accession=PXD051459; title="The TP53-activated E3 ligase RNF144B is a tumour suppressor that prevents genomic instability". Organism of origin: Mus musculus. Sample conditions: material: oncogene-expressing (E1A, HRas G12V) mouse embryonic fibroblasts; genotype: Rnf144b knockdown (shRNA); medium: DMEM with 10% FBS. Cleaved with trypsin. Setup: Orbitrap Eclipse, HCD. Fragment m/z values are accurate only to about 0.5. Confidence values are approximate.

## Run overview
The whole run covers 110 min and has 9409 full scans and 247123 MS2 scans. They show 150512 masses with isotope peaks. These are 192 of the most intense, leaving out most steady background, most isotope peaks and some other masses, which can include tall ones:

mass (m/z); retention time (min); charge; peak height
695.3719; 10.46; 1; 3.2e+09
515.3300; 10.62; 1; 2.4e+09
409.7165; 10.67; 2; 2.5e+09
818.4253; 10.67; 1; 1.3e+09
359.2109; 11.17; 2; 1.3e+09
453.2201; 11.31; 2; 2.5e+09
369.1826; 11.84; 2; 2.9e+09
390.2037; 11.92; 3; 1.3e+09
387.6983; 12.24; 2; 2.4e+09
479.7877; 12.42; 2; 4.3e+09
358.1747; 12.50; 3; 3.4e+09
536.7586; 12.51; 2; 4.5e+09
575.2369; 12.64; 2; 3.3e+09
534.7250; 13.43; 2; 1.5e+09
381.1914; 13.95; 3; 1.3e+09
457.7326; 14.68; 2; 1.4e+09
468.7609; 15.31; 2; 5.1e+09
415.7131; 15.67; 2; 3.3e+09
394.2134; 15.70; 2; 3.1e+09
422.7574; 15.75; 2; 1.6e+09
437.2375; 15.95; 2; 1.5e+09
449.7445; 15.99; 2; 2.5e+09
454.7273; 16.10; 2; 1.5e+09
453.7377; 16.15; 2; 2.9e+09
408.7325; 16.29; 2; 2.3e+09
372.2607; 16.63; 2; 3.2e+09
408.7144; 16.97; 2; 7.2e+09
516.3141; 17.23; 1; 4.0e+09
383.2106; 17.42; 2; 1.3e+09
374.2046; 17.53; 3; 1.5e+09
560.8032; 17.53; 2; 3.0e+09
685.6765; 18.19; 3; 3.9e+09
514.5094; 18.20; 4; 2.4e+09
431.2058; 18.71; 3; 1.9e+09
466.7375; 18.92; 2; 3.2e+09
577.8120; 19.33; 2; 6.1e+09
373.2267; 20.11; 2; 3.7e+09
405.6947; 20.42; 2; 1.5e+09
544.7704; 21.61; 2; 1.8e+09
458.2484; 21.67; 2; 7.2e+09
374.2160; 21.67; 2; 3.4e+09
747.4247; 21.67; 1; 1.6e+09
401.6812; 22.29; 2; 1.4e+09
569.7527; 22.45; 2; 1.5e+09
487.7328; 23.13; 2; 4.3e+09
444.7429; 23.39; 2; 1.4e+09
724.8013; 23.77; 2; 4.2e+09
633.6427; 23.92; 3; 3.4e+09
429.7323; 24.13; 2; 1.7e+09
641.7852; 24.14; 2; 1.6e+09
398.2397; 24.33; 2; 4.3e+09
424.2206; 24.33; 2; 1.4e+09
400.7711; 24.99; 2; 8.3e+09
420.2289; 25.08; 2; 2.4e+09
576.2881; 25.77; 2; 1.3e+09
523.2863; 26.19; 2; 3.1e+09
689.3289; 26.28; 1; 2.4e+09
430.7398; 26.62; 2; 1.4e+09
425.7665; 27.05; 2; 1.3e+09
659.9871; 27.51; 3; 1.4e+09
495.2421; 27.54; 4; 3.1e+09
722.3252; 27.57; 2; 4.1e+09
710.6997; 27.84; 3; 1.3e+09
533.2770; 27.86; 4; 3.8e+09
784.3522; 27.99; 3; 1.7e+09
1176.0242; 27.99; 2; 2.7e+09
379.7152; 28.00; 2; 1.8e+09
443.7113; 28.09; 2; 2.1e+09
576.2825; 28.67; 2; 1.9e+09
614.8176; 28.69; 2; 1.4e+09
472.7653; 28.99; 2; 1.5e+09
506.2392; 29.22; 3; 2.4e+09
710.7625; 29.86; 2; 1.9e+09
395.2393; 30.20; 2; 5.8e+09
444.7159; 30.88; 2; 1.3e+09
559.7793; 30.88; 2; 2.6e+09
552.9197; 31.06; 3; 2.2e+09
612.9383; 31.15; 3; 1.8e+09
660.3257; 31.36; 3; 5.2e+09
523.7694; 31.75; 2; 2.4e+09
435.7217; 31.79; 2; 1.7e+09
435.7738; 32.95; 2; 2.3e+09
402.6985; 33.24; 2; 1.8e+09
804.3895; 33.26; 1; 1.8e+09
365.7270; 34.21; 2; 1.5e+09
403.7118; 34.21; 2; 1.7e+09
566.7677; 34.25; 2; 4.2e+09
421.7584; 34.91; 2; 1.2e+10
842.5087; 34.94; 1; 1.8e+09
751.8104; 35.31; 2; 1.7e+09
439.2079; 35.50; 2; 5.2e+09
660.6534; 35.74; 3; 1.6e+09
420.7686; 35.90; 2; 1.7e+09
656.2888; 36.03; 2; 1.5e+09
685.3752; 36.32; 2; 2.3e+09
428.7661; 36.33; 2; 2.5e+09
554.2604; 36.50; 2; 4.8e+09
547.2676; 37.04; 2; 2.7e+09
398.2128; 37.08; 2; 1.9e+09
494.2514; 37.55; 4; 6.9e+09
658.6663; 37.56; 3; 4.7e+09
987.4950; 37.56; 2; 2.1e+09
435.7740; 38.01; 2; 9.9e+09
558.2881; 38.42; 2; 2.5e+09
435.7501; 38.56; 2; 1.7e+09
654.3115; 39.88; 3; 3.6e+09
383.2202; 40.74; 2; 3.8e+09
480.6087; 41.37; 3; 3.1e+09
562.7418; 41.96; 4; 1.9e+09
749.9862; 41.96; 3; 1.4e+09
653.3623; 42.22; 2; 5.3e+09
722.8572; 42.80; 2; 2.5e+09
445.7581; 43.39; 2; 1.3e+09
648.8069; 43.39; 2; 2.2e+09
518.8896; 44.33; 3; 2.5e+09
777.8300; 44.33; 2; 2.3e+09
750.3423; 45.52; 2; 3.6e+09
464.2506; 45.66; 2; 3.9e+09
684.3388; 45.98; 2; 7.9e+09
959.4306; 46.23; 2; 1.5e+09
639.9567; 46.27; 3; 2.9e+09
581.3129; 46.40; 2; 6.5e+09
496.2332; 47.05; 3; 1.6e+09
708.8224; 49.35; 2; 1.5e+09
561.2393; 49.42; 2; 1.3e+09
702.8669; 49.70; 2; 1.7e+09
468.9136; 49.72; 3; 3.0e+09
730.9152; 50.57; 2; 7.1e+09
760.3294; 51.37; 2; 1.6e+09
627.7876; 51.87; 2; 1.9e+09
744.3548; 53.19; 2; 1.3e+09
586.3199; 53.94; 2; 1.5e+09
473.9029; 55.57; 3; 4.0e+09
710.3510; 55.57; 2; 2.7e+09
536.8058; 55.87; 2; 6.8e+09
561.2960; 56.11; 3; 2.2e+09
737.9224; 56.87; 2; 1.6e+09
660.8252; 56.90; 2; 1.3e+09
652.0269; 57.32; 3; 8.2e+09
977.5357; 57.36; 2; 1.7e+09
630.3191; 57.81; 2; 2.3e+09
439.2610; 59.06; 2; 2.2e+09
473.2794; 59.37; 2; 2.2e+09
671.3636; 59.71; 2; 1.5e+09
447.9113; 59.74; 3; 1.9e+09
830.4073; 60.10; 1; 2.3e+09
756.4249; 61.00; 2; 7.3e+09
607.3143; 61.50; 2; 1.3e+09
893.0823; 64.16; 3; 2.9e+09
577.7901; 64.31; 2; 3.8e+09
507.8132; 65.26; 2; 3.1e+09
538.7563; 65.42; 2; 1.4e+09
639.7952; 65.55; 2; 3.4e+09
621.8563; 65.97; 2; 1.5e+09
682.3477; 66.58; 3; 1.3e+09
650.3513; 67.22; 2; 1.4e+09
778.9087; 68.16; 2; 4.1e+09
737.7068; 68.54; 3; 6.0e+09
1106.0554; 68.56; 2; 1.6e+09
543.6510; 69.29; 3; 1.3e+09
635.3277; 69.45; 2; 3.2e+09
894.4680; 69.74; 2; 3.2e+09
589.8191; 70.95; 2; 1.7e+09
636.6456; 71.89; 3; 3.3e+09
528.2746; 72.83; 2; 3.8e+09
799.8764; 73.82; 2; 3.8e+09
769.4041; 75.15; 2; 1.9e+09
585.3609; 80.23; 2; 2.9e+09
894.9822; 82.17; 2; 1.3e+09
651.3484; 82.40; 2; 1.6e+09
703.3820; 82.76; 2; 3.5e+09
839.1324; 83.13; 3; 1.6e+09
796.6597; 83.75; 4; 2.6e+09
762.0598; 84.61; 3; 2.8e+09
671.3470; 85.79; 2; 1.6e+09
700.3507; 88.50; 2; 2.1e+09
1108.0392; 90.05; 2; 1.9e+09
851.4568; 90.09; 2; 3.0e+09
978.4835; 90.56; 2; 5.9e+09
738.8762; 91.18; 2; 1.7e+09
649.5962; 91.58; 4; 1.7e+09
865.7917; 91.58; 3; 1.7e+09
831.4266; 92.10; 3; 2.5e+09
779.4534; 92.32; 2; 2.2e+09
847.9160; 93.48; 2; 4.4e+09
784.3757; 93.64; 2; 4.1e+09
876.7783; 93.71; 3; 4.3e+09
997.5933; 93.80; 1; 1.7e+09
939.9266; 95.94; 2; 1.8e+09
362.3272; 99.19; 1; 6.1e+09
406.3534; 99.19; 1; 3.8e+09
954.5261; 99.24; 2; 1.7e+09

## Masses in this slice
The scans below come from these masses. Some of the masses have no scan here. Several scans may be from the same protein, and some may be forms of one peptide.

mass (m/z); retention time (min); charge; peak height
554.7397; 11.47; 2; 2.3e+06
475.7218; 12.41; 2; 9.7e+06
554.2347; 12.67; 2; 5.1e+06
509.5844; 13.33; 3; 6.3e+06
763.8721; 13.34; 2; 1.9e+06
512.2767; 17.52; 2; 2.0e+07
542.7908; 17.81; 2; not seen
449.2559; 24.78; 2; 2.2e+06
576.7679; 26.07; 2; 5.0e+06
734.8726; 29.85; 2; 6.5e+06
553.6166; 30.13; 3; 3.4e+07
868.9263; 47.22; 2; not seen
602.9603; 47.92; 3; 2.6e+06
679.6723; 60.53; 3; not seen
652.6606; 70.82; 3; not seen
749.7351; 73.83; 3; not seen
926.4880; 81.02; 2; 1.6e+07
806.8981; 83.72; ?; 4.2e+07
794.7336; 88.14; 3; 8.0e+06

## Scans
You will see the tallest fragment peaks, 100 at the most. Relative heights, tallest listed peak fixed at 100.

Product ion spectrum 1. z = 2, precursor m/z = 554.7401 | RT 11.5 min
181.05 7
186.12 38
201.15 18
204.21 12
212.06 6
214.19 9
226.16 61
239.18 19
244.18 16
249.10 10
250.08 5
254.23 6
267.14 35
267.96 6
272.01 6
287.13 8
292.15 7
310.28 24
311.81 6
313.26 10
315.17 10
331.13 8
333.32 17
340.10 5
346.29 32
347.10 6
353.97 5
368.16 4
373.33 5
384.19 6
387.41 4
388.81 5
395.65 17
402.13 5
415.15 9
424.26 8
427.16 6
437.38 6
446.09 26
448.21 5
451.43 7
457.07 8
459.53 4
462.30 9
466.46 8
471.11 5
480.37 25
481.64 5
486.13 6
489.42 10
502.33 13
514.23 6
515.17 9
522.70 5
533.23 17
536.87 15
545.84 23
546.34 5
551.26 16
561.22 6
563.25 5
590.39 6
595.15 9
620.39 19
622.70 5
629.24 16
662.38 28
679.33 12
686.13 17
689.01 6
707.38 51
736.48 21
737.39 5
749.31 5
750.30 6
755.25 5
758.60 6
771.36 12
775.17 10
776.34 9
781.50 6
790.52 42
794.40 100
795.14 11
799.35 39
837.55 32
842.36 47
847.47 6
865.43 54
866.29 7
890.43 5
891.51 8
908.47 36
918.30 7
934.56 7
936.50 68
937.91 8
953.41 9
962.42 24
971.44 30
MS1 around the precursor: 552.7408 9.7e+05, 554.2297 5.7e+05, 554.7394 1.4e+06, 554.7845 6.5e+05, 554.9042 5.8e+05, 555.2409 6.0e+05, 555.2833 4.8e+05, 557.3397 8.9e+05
Ions assigned: y2 310.28 | y4 480.37 | y7 842.36 | y8 971.44 | b2 267.14 | b4 514.23 | b5 629.24 | b6 686.13 | b7 799.35 | b8 962.42 | y8-H2O 953.41 | b2-H2O 249.10 | a2 239.18 | a7 771.36 | prec-H2O++ 545.84
Peptide matches:
#1 HESC[+57.0215]N[+0.9840]GLYK, probability 0.99
Protein: Ubiquitin carboxyl-terminal hydrolase 34 (Usp34, Q6ZQ93)

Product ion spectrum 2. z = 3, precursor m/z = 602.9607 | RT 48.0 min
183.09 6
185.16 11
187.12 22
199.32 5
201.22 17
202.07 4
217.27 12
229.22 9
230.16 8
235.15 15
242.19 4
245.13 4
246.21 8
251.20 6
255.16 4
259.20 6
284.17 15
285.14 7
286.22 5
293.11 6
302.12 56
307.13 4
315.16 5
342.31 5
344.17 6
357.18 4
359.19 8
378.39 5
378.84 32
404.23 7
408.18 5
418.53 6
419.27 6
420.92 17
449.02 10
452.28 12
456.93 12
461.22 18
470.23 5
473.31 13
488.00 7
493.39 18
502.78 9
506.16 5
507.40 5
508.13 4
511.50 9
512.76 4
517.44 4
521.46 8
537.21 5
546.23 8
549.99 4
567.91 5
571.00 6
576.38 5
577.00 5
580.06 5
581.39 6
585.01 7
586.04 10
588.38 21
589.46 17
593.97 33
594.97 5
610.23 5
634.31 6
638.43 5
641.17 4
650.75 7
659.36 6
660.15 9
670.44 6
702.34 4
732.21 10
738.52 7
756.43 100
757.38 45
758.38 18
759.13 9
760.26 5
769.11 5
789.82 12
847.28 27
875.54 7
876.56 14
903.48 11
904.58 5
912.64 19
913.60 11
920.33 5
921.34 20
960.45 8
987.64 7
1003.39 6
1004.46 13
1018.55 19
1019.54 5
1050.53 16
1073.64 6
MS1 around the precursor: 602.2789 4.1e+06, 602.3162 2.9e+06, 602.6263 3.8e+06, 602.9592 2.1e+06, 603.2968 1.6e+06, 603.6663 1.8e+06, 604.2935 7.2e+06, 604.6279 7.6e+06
Ions assigned: y2 307.13 | y4 461.22 | y6 702.34 | y8 912.64 | y8++ 456.93 | y9++ 521.46 | y10++ 586.04 | y12++ 732.21 | y13++ 789.82 | y14++ 847.28 | b2 229.22 | b3 344.17 | b4 507.40 | a2 201.22 | y8 M+1 913.60
Peptide matches:
#1 IDDYEEEPLLKPGC[+57.0215]K at M+1, probability 0.99
Protein: Ubiquitin carboxyl-terminal hydrolase 34 (Usp34, Q6ZQ93)

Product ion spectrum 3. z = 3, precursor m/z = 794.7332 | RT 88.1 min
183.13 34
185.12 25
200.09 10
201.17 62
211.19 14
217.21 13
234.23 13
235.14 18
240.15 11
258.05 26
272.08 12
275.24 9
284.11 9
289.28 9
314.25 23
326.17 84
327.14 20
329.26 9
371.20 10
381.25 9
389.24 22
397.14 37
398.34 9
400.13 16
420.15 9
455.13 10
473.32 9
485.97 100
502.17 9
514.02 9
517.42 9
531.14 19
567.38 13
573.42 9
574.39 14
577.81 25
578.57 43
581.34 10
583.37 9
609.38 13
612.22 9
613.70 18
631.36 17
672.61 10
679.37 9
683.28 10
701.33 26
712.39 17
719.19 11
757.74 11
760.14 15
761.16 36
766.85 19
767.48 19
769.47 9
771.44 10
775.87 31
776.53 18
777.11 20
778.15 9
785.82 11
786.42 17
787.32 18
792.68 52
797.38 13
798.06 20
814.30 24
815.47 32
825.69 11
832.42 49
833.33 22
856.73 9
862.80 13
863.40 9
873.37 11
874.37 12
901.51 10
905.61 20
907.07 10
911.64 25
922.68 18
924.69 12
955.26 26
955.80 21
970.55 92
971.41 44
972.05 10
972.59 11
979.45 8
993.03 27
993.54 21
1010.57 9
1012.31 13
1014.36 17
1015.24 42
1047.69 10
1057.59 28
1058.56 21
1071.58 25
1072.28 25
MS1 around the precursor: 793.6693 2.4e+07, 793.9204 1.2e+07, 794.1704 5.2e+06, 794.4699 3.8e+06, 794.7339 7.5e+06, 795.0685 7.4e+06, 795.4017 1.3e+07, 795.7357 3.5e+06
Ions assigned: y2 275.24 | y4 517.42 | y5 631.36 | y7 873.37 | y8 970.55 | y8++ 485.97 | y9 1057.59 | y14++ 775.87 | b3 272.08 | b4 400.13 | b5 531.14 | b7-H2O 701.33 | b8-NH3 815.47 | b8 or y15++ 832.42 | y8 M+1 971.41 | y9 M+1 1058.56
Peptide matches:
#1 AAEQMSTLPIDAPSPLENLEQK, probability 0.99
Protein: Microtubule-associated protein 4 (Map4, P27546)

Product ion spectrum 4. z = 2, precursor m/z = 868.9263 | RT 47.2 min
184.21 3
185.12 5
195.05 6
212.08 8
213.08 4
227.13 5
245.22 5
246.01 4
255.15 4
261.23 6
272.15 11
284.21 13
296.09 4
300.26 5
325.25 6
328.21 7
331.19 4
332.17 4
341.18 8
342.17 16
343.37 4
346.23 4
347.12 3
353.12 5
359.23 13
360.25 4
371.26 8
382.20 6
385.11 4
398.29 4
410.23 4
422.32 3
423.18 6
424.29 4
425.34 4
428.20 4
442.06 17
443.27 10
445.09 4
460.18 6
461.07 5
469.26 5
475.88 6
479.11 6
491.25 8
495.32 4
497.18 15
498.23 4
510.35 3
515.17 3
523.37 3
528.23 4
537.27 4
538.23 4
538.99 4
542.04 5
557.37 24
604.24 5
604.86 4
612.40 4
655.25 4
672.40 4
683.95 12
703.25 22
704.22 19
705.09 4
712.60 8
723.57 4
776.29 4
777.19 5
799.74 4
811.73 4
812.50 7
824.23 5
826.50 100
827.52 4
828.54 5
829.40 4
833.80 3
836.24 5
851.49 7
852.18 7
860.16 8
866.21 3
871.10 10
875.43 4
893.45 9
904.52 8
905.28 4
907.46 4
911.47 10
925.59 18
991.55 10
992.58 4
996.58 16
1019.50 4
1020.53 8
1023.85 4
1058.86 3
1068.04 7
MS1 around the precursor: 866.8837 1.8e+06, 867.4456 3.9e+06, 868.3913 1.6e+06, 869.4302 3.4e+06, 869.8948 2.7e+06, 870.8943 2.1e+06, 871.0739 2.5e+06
Ions assigned: y2 272.15 | y5 557.37 | y6 672.40 | y8 826.50 | y9 925.59 | y10 996.58 | b3 284.21 | b4 341.18 | b5 428.20 | b6 515.17 | b7 612.40 | b10 911.47 | y2-NH3 255.15 | b5-H2O 410.23 | b6-H2O 497.18 | b10-H2O 893.45 | b6-H2O M+1 498.23 | y8 M+1 827.52
Peptide matches:
#1 GPEGSSPEAVPGDATIPR, probability 0.99
Protein: Polyamine-modulated factor 1 (Pmf1, Q9CPV5)

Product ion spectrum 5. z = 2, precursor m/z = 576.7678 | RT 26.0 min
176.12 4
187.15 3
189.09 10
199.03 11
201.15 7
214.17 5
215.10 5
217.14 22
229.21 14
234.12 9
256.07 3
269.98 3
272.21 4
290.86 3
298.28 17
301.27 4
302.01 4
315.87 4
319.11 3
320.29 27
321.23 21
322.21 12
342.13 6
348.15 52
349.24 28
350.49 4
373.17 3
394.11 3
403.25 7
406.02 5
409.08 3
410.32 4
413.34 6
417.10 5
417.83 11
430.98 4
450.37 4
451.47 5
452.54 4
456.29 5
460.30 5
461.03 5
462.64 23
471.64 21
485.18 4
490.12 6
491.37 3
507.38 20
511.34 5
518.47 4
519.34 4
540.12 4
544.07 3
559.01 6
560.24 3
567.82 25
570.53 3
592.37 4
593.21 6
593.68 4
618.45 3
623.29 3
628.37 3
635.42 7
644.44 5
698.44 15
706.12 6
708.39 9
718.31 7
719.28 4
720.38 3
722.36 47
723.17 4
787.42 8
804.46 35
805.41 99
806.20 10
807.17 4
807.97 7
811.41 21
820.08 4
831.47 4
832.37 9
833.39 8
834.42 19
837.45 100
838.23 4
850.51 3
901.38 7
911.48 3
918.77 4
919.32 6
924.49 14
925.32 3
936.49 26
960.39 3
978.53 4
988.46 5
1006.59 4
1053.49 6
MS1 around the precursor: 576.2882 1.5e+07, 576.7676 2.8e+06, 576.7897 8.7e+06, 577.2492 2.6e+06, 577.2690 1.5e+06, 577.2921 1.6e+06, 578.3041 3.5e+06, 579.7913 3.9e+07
Ions assigned: y2 322.21 | y3 450.37 | y4 507.38 | y5 635.42 | y6 722.36 | y7 837.45 | y8 936.49 | b2 217.14 | b8 831.47 | b9 978.53 | b2-H2O 199.03 | b3-H2O 298.28 | b6-H2O 628.37 | b9-H2O 960.39 | a2 189.09 | a4 403.25 | prec-H2O++ 567.82 | y6 M+1 723.17
Peptide matches:
#1 DTVDSQGQFR, probability 0.99
Protein: Dynein axonemal assembly factor 5 (Dnaaf5, B9EJR8)

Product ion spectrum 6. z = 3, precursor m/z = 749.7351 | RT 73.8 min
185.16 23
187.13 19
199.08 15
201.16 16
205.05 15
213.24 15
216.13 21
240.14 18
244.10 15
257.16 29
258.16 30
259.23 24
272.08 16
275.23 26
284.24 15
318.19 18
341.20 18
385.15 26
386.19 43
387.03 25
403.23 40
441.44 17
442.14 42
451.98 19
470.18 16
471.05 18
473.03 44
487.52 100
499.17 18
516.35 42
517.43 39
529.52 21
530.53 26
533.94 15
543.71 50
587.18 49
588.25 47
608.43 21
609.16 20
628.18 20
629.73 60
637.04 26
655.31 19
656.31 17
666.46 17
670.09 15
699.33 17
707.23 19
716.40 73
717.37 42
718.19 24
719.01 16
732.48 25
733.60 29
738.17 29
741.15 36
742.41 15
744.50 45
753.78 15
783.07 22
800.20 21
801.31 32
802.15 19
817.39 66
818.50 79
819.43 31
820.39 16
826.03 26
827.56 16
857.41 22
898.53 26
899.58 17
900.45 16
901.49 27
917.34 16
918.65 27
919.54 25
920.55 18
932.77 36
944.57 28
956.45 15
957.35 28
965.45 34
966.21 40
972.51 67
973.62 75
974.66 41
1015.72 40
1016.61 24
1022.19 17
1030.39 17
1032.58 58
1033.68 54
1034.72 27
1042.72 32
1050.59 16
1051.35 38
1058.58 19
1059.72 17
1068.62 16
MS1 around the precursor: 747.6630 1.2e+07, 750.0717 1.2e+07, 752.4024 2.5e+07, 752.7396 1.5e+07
Ions assigned: y2 275.23 | y3 403.23 | y4 516.35 | y6 716.40 | y7 817.39 | y8 918.65 | y13++ 753.78 | y17++ 965.45 | y18++ 1022.19 | y19++ 1050.59 | b2 205.05 | b3 318.19 | b5 587.18 | b8 901.49 | b9 972.51 | b10++ 543.71 | b19++ 1051.35 | y2-H2O 257.16 | b2-H2O 187.13 | y6 M+1 717.37
Peptide matches:
#1 FGIIRPGC[+57.0215]ALEN[+0.9840]TTSILQQK, probability 0.70
#2 FGIIRPGC[+57.0215]ALENTTSILQQK at M+1, probability 0.15
Protein: Threonylcarbamoyl-AMP synthase (Yrdc, Q3U5F4)

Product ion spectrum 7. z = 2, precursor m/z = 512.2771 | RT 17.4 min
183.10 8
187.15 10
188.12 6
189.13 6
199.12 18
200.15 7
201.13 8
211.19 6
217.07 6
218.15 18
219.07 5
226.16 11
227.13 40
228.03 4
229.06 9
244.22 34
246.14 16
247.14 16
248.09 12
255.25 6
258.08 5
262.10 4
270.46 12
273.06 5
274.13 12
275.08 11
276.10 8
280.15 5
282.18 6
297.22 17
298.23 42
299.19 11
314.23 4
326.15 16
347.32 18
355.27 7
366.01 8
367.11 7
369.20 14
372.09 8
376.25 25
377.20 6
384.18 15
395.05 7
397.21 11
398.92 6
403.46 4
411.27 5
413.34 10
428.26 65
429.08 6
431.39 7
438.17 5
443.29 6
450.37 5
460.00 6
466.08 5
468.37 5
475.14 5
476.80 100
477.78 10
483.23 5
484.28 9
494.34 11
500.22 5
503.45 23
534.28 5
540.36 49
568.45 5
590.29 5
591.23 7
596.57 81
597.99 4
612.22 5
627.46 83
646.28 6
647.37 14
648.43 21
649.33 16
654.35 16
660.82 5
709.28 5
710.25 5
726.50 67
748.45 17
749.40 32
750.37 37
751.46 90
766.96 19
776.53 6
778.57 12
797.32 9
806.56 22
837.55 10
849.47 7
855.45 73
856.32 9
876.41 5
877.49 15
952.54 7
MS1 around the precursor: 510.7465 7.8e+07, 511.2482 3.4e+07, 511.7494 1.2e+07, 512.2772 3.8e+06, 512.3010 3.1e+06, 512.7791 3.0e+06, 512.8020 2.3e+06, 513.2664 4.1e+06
Ions assigned: y2 244.22 | y4 443.29 | y5 540.36 | y6 627.46 | y7 726.50 | y8 855.45 | y8++ 428.26 | y9 952.54 | y9++ 476.80 | b3 298.23 | b4 397.21 | b5 484.28 | b9 877.49 | y2-H2O 226.16 | y8-H2O 837.55 | b3-H2O 280.15 | a4 369.20 | a9 849.47 | prec-H2O++ 503.45 | y8 M+1 856.32
Peptide matches:
#1 APEVSPAQPK, probability 0.99
Protein: Protein PRRC2C (Prrc2c, Q3TLH4)

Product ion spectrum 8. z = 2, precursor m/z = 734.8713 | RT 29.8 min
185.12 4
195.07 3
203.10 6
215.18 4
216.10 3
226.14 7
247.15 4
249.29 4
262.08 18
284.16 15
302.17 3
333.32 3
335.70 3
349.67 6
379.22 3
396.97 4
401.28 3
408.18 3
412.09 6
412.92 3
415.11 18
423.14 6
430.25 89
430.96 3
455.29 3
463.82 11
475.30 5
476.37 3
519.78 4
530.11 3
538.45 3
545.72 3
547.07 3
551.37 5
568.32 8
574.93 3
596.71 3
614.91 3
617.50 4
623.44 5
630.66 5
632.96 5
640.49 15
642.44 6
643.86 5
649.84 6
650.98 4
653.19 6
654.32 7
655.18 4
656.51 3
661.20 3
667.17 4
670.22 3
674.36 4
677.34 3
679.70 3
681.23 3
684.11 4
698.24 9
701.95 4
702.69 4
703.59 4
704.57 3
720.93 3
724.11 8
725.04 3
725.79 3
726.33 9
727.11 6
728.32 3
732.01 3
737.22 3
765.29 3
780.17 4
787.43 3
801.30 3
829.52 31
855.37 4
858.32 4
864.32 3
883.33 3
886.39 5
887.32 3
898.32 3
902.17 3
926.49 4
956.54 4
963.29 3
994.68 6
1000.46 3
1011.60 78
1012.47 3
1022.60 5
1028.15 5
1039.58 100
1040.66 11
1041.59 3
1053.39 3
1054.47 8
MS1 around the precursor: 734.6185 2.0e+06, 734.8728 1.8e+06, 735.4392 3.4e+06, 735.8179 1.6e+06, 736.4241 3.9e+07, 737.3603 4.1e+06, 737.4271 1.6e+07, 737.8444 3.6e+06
Ions assigned: y2 262.08 | y3 333.32 | y4 430.25 | y6 640.49 | b3 423.14 | b4 551.37 | b5 698.24 | b6 829.52 | b6++ 415.11 | b7 926.49 | b7++ 463.82 | b8 1039.58 | b5-NH3 681.23 | b8-NH3 1022.60 | b8 M+1 1040.66
Peptide matches:
#1 RHEQFMPIPADK, probability 0.99
Protein: Protein PRRC2C (Prrc2c, Q3TLH4)

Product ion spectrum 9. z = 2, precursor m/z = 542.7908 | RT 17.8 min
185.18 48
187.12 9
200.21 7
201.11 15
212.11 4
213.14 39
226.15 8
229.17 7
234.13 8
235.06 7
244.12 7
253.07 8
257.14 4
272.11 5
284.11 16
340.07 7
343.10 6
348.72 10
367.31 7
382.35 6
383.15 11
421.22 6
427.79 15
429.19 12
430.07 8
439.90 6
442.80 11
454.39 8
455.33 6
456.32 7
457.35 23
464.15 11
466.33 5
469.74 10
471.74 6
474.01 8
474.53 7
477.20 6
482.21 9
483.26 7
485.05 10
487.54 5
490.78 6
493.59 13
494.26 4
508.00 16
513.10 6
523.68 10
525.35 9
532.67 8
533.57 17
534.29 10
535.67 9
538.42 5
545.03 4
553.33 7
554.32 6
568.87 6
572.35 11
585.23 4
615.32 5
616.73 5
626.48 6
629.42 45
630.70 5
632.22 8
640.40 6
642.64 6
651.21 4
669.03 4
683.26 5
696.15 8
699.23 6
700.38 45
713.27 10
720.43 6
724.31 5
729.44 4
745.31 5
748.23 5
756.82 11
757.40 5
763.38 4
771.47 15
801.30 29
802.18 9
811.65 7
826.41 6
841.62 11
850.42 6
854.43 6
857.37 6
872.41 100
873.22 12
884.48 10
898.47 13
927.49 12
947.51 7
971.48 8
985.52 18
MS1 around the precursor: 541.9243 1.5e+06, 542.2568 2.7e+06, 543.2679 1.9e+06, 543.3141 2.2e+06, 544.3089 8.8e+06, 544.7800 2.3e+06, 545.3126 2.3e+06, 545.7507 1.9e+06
Ions assigned: y2 272.11 | y4 457.35 | y5 572.35 | y6 629.42 | y7 700.38 | y8 801.30 | y9 872.41 | y10 971.48 | b2 213.14 | b3 284.11 | b5 456.32 | y3-NH3 383.15 | y9-H2O 854.43 | b4-H2O 367.31 | a2 185.18 | y8 M+1 802.18 | y9 M+1 873.22
Peptide matches:
#1 IVATAGN[+0.9840]GQPR, probability 0.98
Protein: Mitogen-activated protein kinase kinase kinase 7 (Map3k7, Q62073)

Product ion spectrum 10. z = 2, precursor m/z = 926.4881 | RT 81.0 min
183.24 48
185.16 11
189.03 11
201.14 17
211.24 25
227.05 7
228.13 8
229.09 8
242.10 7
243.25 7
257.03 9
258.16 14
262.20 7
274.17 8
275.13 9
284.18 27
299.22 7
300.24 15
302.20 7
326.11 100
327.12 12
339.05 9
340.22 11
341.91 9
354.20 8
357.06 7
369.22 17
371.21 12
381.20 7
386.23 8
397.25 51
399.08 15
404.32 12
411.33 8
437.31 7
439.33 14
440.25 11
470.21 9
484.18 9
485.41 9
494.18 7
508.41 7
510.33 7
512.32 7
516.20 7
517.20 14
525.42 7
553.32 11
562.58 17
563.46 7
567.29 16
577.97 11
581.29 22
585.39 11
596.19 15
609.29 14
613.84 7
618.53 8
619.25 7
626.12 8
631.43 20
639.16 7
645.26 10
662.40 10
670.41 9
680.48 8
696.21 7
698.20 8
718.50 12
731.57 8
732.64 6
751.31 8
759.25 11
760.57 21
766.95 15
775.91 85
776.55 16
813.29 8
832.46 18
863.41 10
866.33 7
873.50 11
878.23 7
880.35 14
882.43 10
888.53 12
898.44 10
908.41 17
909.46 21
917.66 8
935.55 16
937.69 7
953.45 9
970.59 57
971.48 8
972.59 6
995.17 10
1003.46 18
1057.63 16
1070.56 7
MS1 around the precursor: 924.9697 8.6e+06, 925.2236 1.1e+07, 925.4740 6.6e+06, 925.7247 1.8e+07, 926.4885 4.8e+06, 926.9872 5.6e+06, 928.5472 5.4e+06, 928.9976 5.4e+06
Against scan 3, this peptide measures about 530.22 Da lighter. Recurring here: that scan's y2, y5, y7, y8, y9 and y14++.
Ions assigned: y2 275.13 | y3 404.32 | y5 631.43 | y6 760.57 | y7 873.50 | y8 970.59 | y9 1057.63 | y10++ 577.97 | y14++ 775.91 | b2 189.03 | b3 302.20 | b5 512.32 | b9 882.43 | y3-H2O 386.23 | b3-H2O 284.18 | b4-H2O 381.20 | b7-H2O 680.48 | a3 274.17 | a4 371.21 | a7 670.41 | prec-H2O++ 917.66 | y8 M+1 971.48
Peptide matches:
#1 STLPIDAPSPLENLEQK, probability 0.99
Protein: Microtubule-associated protein 4 (Map4, P27546)

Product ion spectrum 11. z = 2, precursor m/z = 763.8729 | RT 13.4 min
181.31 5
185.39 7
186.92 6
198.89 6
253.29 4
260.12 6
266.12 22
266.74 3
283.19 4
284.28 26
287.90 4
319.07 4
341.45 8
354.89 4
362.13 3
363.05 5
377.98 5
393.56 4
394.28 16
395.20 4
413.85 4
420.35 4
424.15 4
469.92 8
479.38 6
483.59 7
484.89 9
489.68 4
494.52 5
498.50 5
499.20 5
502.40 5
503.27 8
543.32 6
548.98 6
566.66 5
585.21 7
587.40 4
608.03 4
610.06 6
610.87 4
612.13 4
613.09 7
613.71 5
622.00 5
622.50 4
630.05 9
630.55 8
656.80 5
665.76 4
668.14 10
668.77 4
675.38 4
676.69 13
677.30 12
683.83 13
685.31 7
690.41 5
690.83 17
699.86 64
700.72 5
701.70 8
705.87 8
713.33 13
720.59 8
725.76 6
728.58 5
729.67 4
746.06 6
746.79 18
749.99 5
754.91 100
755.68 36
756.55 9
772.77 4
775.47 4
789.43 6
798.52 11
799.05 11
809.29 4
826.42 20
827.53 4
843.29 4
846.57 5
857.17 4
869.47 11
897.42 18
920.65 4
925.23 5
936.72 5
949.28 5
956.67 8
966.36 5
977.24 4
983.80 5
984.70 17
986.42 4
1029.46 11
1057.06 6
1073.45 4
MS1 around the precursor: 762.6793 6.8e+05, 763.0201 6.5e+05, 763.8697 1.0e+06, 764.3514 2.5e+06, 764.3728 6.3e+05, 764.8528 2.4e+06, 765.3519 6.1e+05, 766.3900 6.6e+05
Ions assigned: y2 284.28 | y4 543.32 | y9 1029.46 | b5 585.21 | b6 713.33 | b7 826.42 | b8 897.42 | b9 984.70 | b12++ 690.83 | y2-H2O 266.12 | y3-H2O 394.28 | a7 798.52 | a8 869.47 | prec-H2O++ 754.91 | b7 M+1 827.53
Peptide matches:
#1 PREDSQLASMQHK, probability 0.99
Protein: Microtubule-associated protein 4 (Map4, P27546)

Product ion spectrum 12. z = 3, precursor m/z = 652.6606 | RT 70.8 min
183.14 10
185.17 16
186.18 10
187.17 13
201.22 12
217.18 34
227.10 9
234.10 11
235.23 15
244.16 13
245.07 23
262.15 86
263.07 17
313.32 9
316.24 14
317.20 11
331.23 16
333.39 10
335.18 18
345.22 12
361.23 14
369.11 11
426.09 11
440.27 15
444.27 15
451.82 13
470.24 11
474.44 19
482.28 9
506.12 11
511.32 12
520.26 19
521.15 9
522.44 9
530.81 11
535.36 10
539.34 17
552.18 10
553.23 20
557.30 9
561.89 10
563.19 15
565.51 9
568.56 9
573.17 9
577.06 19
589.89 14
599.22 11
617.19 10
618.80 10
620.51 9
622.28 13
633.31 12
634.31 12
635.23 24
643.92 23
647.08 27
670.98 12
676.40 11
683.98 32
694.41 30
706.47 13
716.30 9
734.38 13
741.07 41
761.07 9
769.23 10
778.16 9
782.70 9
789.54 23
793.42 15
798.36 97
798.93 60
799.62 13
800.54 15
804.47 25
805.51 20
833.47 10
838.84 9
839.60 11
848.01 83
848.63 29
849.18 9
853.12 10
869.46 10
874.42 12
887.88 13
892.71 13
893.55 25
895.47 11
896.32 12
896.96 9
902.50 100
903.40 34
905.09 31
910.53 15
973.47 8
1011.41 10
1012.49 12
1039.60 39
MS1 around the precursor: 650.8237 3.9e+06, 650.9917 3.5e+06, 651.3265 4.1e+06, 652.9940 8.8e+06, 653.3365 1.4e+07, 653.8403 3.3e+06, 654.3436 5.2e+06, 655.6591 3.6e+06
Ions assigned: y2 335.18 | y5 676.40 | y7 902.50 | y8 1039.60 | y11++ 683.98 | y12++ 741.07 | y13++ 798.36 | y14++ 848.01 | y15++ 905.09 | b2 262.15 | b3 361.23 | b7 804.47 | b2-H2O 244.16 | y7 M+1 903.40
Peptide matches:
#1 FNVN[+0.9840]NTILHPEIVEC[+57.0215]R, probability 0.55
#2 FNVNN[+0.9840]TILHPEIVEC[+57.0215]R, probability 0.45
Protein: Xaa-Pro dipeptidase (Pepd, Q11136)

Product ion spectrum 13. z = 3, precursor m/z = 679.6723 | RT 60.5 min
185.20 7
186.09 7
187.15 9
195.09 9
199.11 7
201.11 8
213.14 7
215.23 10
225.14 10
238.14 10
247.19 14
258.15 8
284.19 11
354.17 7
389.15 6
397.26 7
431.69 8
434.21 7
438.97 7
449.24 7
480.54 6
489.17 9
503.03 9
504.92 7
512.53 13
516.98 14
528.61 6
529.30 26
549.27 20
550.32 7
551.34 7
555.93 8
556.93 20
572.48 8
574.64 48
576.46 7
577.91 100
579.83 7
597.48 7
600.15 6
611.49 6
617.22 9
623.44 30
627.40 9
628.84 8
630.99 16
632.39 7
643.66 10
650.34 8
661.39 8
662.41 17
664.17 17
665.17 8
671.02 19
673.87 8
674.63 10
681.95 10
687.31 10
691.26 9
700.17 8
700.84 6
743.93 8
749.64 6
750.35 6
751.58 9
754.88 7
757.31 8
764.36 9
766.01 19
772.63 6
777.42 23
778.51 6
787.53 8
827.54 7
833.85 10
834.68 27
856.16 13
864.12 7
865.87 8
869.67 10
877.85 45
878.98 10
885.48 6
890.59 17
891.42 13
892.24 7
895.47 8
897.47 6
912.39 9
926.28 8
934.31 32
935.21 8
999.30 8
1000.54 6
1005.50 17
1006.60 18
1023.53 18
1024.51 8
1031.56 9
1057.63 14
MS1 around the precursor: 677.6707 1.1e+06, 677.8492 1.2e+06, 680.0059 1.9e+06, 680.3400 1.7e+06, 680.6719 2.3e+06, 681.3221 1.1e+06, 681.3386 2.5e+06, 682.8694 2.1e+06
Ions assigned: y4 549.27 | y5 664.17 | y6 777.42 | y6++ 389.15 | y7 890.59 | y8 1005.50 | y13++ 833.85 | y14++ 877.85 | y15++ 934.31 | y15+++ 623.44 | b3 284.19 | b8 895.47 | b9++ 516.98 | b10++ 574.64 | b11++ 630.99 | b12++ 687.31 | b7-NH3 750.35 | prec-H2O+++ 673.87 | y4 M+1 550.32 | y5 M+1 665.17 | y6 M+1 778.51
Peptide matches:
#1 GLISHMQQHDILDTLC[+57.0215]R, probability 0.99
Protein: Ubiquitin carboxyl-terminal hydrolase 34 (Usp34, Q6ZQ93)

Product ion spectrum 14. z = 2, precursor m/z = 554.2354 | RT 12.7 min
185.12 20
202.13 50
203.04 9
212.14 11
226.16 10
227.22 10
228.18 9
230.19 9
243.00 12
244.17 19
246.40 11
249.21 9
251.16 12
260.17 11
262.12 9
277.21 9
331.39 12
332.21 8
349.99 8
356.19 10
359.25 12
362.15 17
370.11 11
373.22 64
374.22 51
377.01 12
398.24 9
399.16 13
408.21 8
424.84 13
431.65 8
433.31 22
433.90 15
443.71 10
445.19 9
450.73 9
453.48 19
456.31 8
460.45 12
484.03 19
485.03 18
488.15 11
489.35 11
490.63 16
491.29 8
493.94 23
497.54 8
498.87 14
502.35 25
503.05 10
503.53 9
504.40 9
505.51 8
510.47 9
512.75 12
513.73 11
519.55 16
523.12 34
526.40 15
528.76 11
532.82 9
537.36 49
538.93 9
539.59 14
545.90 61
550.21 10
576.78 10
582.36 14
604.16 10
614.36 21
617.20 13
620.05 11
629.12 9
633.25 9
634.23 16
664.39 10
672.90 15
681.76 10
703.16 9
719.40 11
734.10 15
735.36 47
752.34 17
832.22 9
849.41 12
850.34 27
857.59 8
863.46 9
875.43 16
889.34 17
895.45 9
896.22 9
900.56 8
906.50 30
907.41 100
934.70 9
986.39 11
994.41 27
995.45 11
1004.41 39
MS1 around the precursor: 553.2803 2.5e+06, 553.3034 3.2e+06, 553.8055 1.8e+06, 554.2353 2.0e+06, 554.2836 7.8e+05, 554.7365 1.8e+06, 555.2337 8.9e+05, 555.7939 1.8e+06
Ions assigned: y3 373.22 | y4 502.35 | y7 849.41 | y8 906.50 | b2 202.13 | b7 735.36 | b2-NH3 185.12 | b4-H2O 356.19
Peptide matches:
#1 NSGDTMEPEK, probability 0.99
Protein: Dynein axonemal assembly factor 5 (Dnaaf5, B9EJR8)

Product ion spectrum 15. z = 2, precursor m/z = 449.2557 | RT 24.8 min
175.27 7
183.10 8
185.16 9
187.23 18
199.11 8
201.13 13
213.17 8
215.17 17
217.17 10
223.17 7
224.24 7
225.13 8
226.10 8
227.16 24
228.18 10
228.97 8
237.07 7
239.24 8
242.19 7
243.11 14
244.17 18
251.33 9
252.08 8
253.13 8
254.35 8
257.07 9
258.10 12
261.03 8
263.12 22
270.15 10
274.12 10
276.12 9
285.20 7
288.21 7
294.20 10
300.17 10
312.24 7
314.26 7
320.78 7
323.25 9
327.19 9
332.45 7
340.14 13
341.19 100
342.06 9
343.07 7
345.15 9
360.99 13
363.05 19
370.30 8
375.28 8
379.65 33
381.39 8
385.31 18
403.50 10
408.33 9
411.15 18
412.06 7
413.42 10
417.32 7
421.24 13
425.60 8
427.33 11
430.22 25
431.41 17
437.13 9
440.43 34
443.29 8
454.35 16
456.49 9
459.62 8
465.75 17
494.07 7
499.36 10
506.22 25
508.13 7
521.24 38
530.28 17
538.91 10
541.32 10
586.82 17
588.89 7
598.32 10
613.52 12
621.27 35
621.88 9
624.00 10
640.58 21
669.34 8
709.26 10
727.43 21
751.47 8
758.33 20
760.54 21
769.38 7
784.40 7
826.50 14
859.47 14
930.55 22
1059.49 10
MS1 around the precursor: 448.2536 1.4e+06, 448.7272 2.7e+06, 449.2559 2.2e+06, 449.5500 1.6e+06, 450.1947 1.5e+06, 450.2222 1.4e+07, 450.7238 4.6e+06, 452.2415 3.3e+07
Ions assigned: y2 244.17 | y3 341.19 | y4 454.35 | y6 640.58 | y6++ 320.78 | y7 769.38 | y8 826.50 | b3 258.10 | b4 345.15 | b8 751.47 | y2-NH3 227.16 | y3-H2O 323.25 | b4-H2O 327.19 | prec-H2O++ 440.43
Peptide matches:
#1 AGESVLPPK, probability 0.99
Protein: Protein PRRC2C (Prrc2c, Q3TLH4)

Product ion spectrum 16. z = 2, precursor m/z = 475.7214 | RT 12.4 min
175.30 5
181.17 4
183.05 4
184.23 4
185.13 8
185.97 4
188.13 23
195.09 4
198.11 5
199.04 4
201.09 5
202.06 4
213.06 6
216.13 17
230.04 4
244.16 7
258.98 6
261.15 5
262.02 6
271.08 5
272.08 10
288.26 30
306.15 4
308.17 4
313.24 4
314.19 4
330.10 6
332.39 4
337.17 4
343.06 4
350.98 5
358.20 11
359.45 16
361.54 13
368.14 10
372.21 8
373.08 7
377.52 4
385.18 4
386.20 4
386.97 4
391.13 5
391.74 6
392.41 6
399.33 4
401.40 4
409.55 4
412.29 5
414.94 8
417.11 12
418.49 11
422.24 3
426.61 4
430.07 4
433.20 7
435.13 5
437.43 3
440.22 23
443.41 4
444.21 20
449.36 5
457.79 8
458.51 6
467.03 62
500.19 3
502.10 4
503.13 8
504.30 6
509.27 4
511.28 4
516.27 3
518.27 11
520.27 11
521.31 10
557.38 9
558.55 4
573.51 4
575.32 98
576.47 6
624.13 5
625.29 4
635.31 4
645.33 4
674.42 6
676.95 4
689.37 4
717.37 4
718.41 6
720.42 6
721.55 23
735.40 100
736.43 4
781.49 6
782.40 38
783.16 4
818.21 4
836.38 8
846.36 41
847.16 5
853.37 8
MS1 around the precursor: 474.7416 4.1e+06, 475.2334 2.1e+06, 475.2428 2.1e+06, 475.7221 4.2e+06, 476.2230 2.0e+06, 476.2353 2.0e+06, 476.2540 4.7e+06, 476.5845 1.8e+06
Ions assigned: y2 288.26 | y4 518.27 | y5 575.32 | y6 735.40 | y6++ 368.14 | y7 836.38 | b2 216.13 | b4 433.20 | y5-H2O 557.38 | y6-H2O 717.37 | b2-H2O 198.11 | b3-H2O 358.20 | a2 188.13 | prec-H2O++ 467.03 | y5-H2O M+1 558.55 | y5 M+1 576.47 | y6 M+1 736.43
Peptide matches:
#1 NTC[+57.0215]GTELR, probability 0.99
Protein: Ubiquitin carboxyl-terminal hydrolase 34 (Usp34, Q6ZQ93)

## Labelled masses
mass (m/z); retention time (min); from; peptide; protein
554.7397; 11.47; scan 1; HESC[+57.0215]N[+0.9840]GLYK; Usp34
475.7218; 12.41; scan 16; NTC[+57.0215]GTELR; Usp34
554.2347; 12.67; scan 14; NSGDTMEPEK; Dnaaf5
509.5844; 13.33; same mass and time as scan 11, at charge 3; PREDSQLASMQHK; Map4
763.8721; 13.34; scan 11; PREDSQLASMQHK; Map4
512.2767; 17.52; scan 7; APEVSPAQPK; Prrc2c
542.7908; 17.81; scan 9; IVATAGN[+0.9840]GQPR; Map3k7
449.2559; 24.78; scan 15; AGESVLPPK; Prrc2c
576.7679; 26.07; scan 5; DTVDSQGQFR; Dnaaf5
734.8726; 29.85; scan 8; RHEQFMPIPADK; Prrc2c
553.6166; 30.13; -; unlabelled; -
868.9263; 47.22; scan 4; GPEGSSPEAVPGDATIPR; Pmf1
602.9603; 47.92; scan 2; IDDYEEEPLLKPGC[+57.0215]K at M+1; Usp34
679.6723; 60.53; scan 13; GLISHMQQHDILDTLC[+57.0215]R; Usp34
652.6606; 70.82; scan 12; FNVN[+0.9840]NTILHPEIVEC[+57.0215]R (site uncertain); Pepd
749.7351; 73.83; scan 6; FGIIRPGC[+57.0215]ALEN[+0.9840]TTSILQQK (modification uncertain); Yrdc
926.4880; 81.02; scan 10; STLPIDAPSPLENLEQK; Map4
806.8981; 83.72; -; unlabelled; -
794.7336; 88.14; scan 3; AAEQMSTLPIDAPSPLENLEQK; Map4

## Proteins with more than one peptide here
- Scans 1, 2, 13 and 16: 4 peptides of Ubiquitin carboxyl-terminal hydrolase 34 (Usp34, Q6ZQ93). These scans cover residues 662-669, 1708-1716, 1755-1769 and 3545-3561 of its 3582 residues.
- Scans 3, 10 and 11: 3 peptides of Microtubule-associated protein 4 (Map4, P27546). These scans cover residues 575-587 and 604-625 of its 1125 residues.
- Scans 5 and 14: 2 peptides of Dynein axonemal assembly factor 5 (Dnaaf5, B9EJR8). These scans cover residues 636-645 and 729-738 of its 853 residues.
- Scans 7, 8 and 15: 3 peptides of Protein PRRC2C (Prrc2c, Q3TLH4). These scans cover residues 98-107, 1366-1377 and 1499-1507 of its 2846 residues.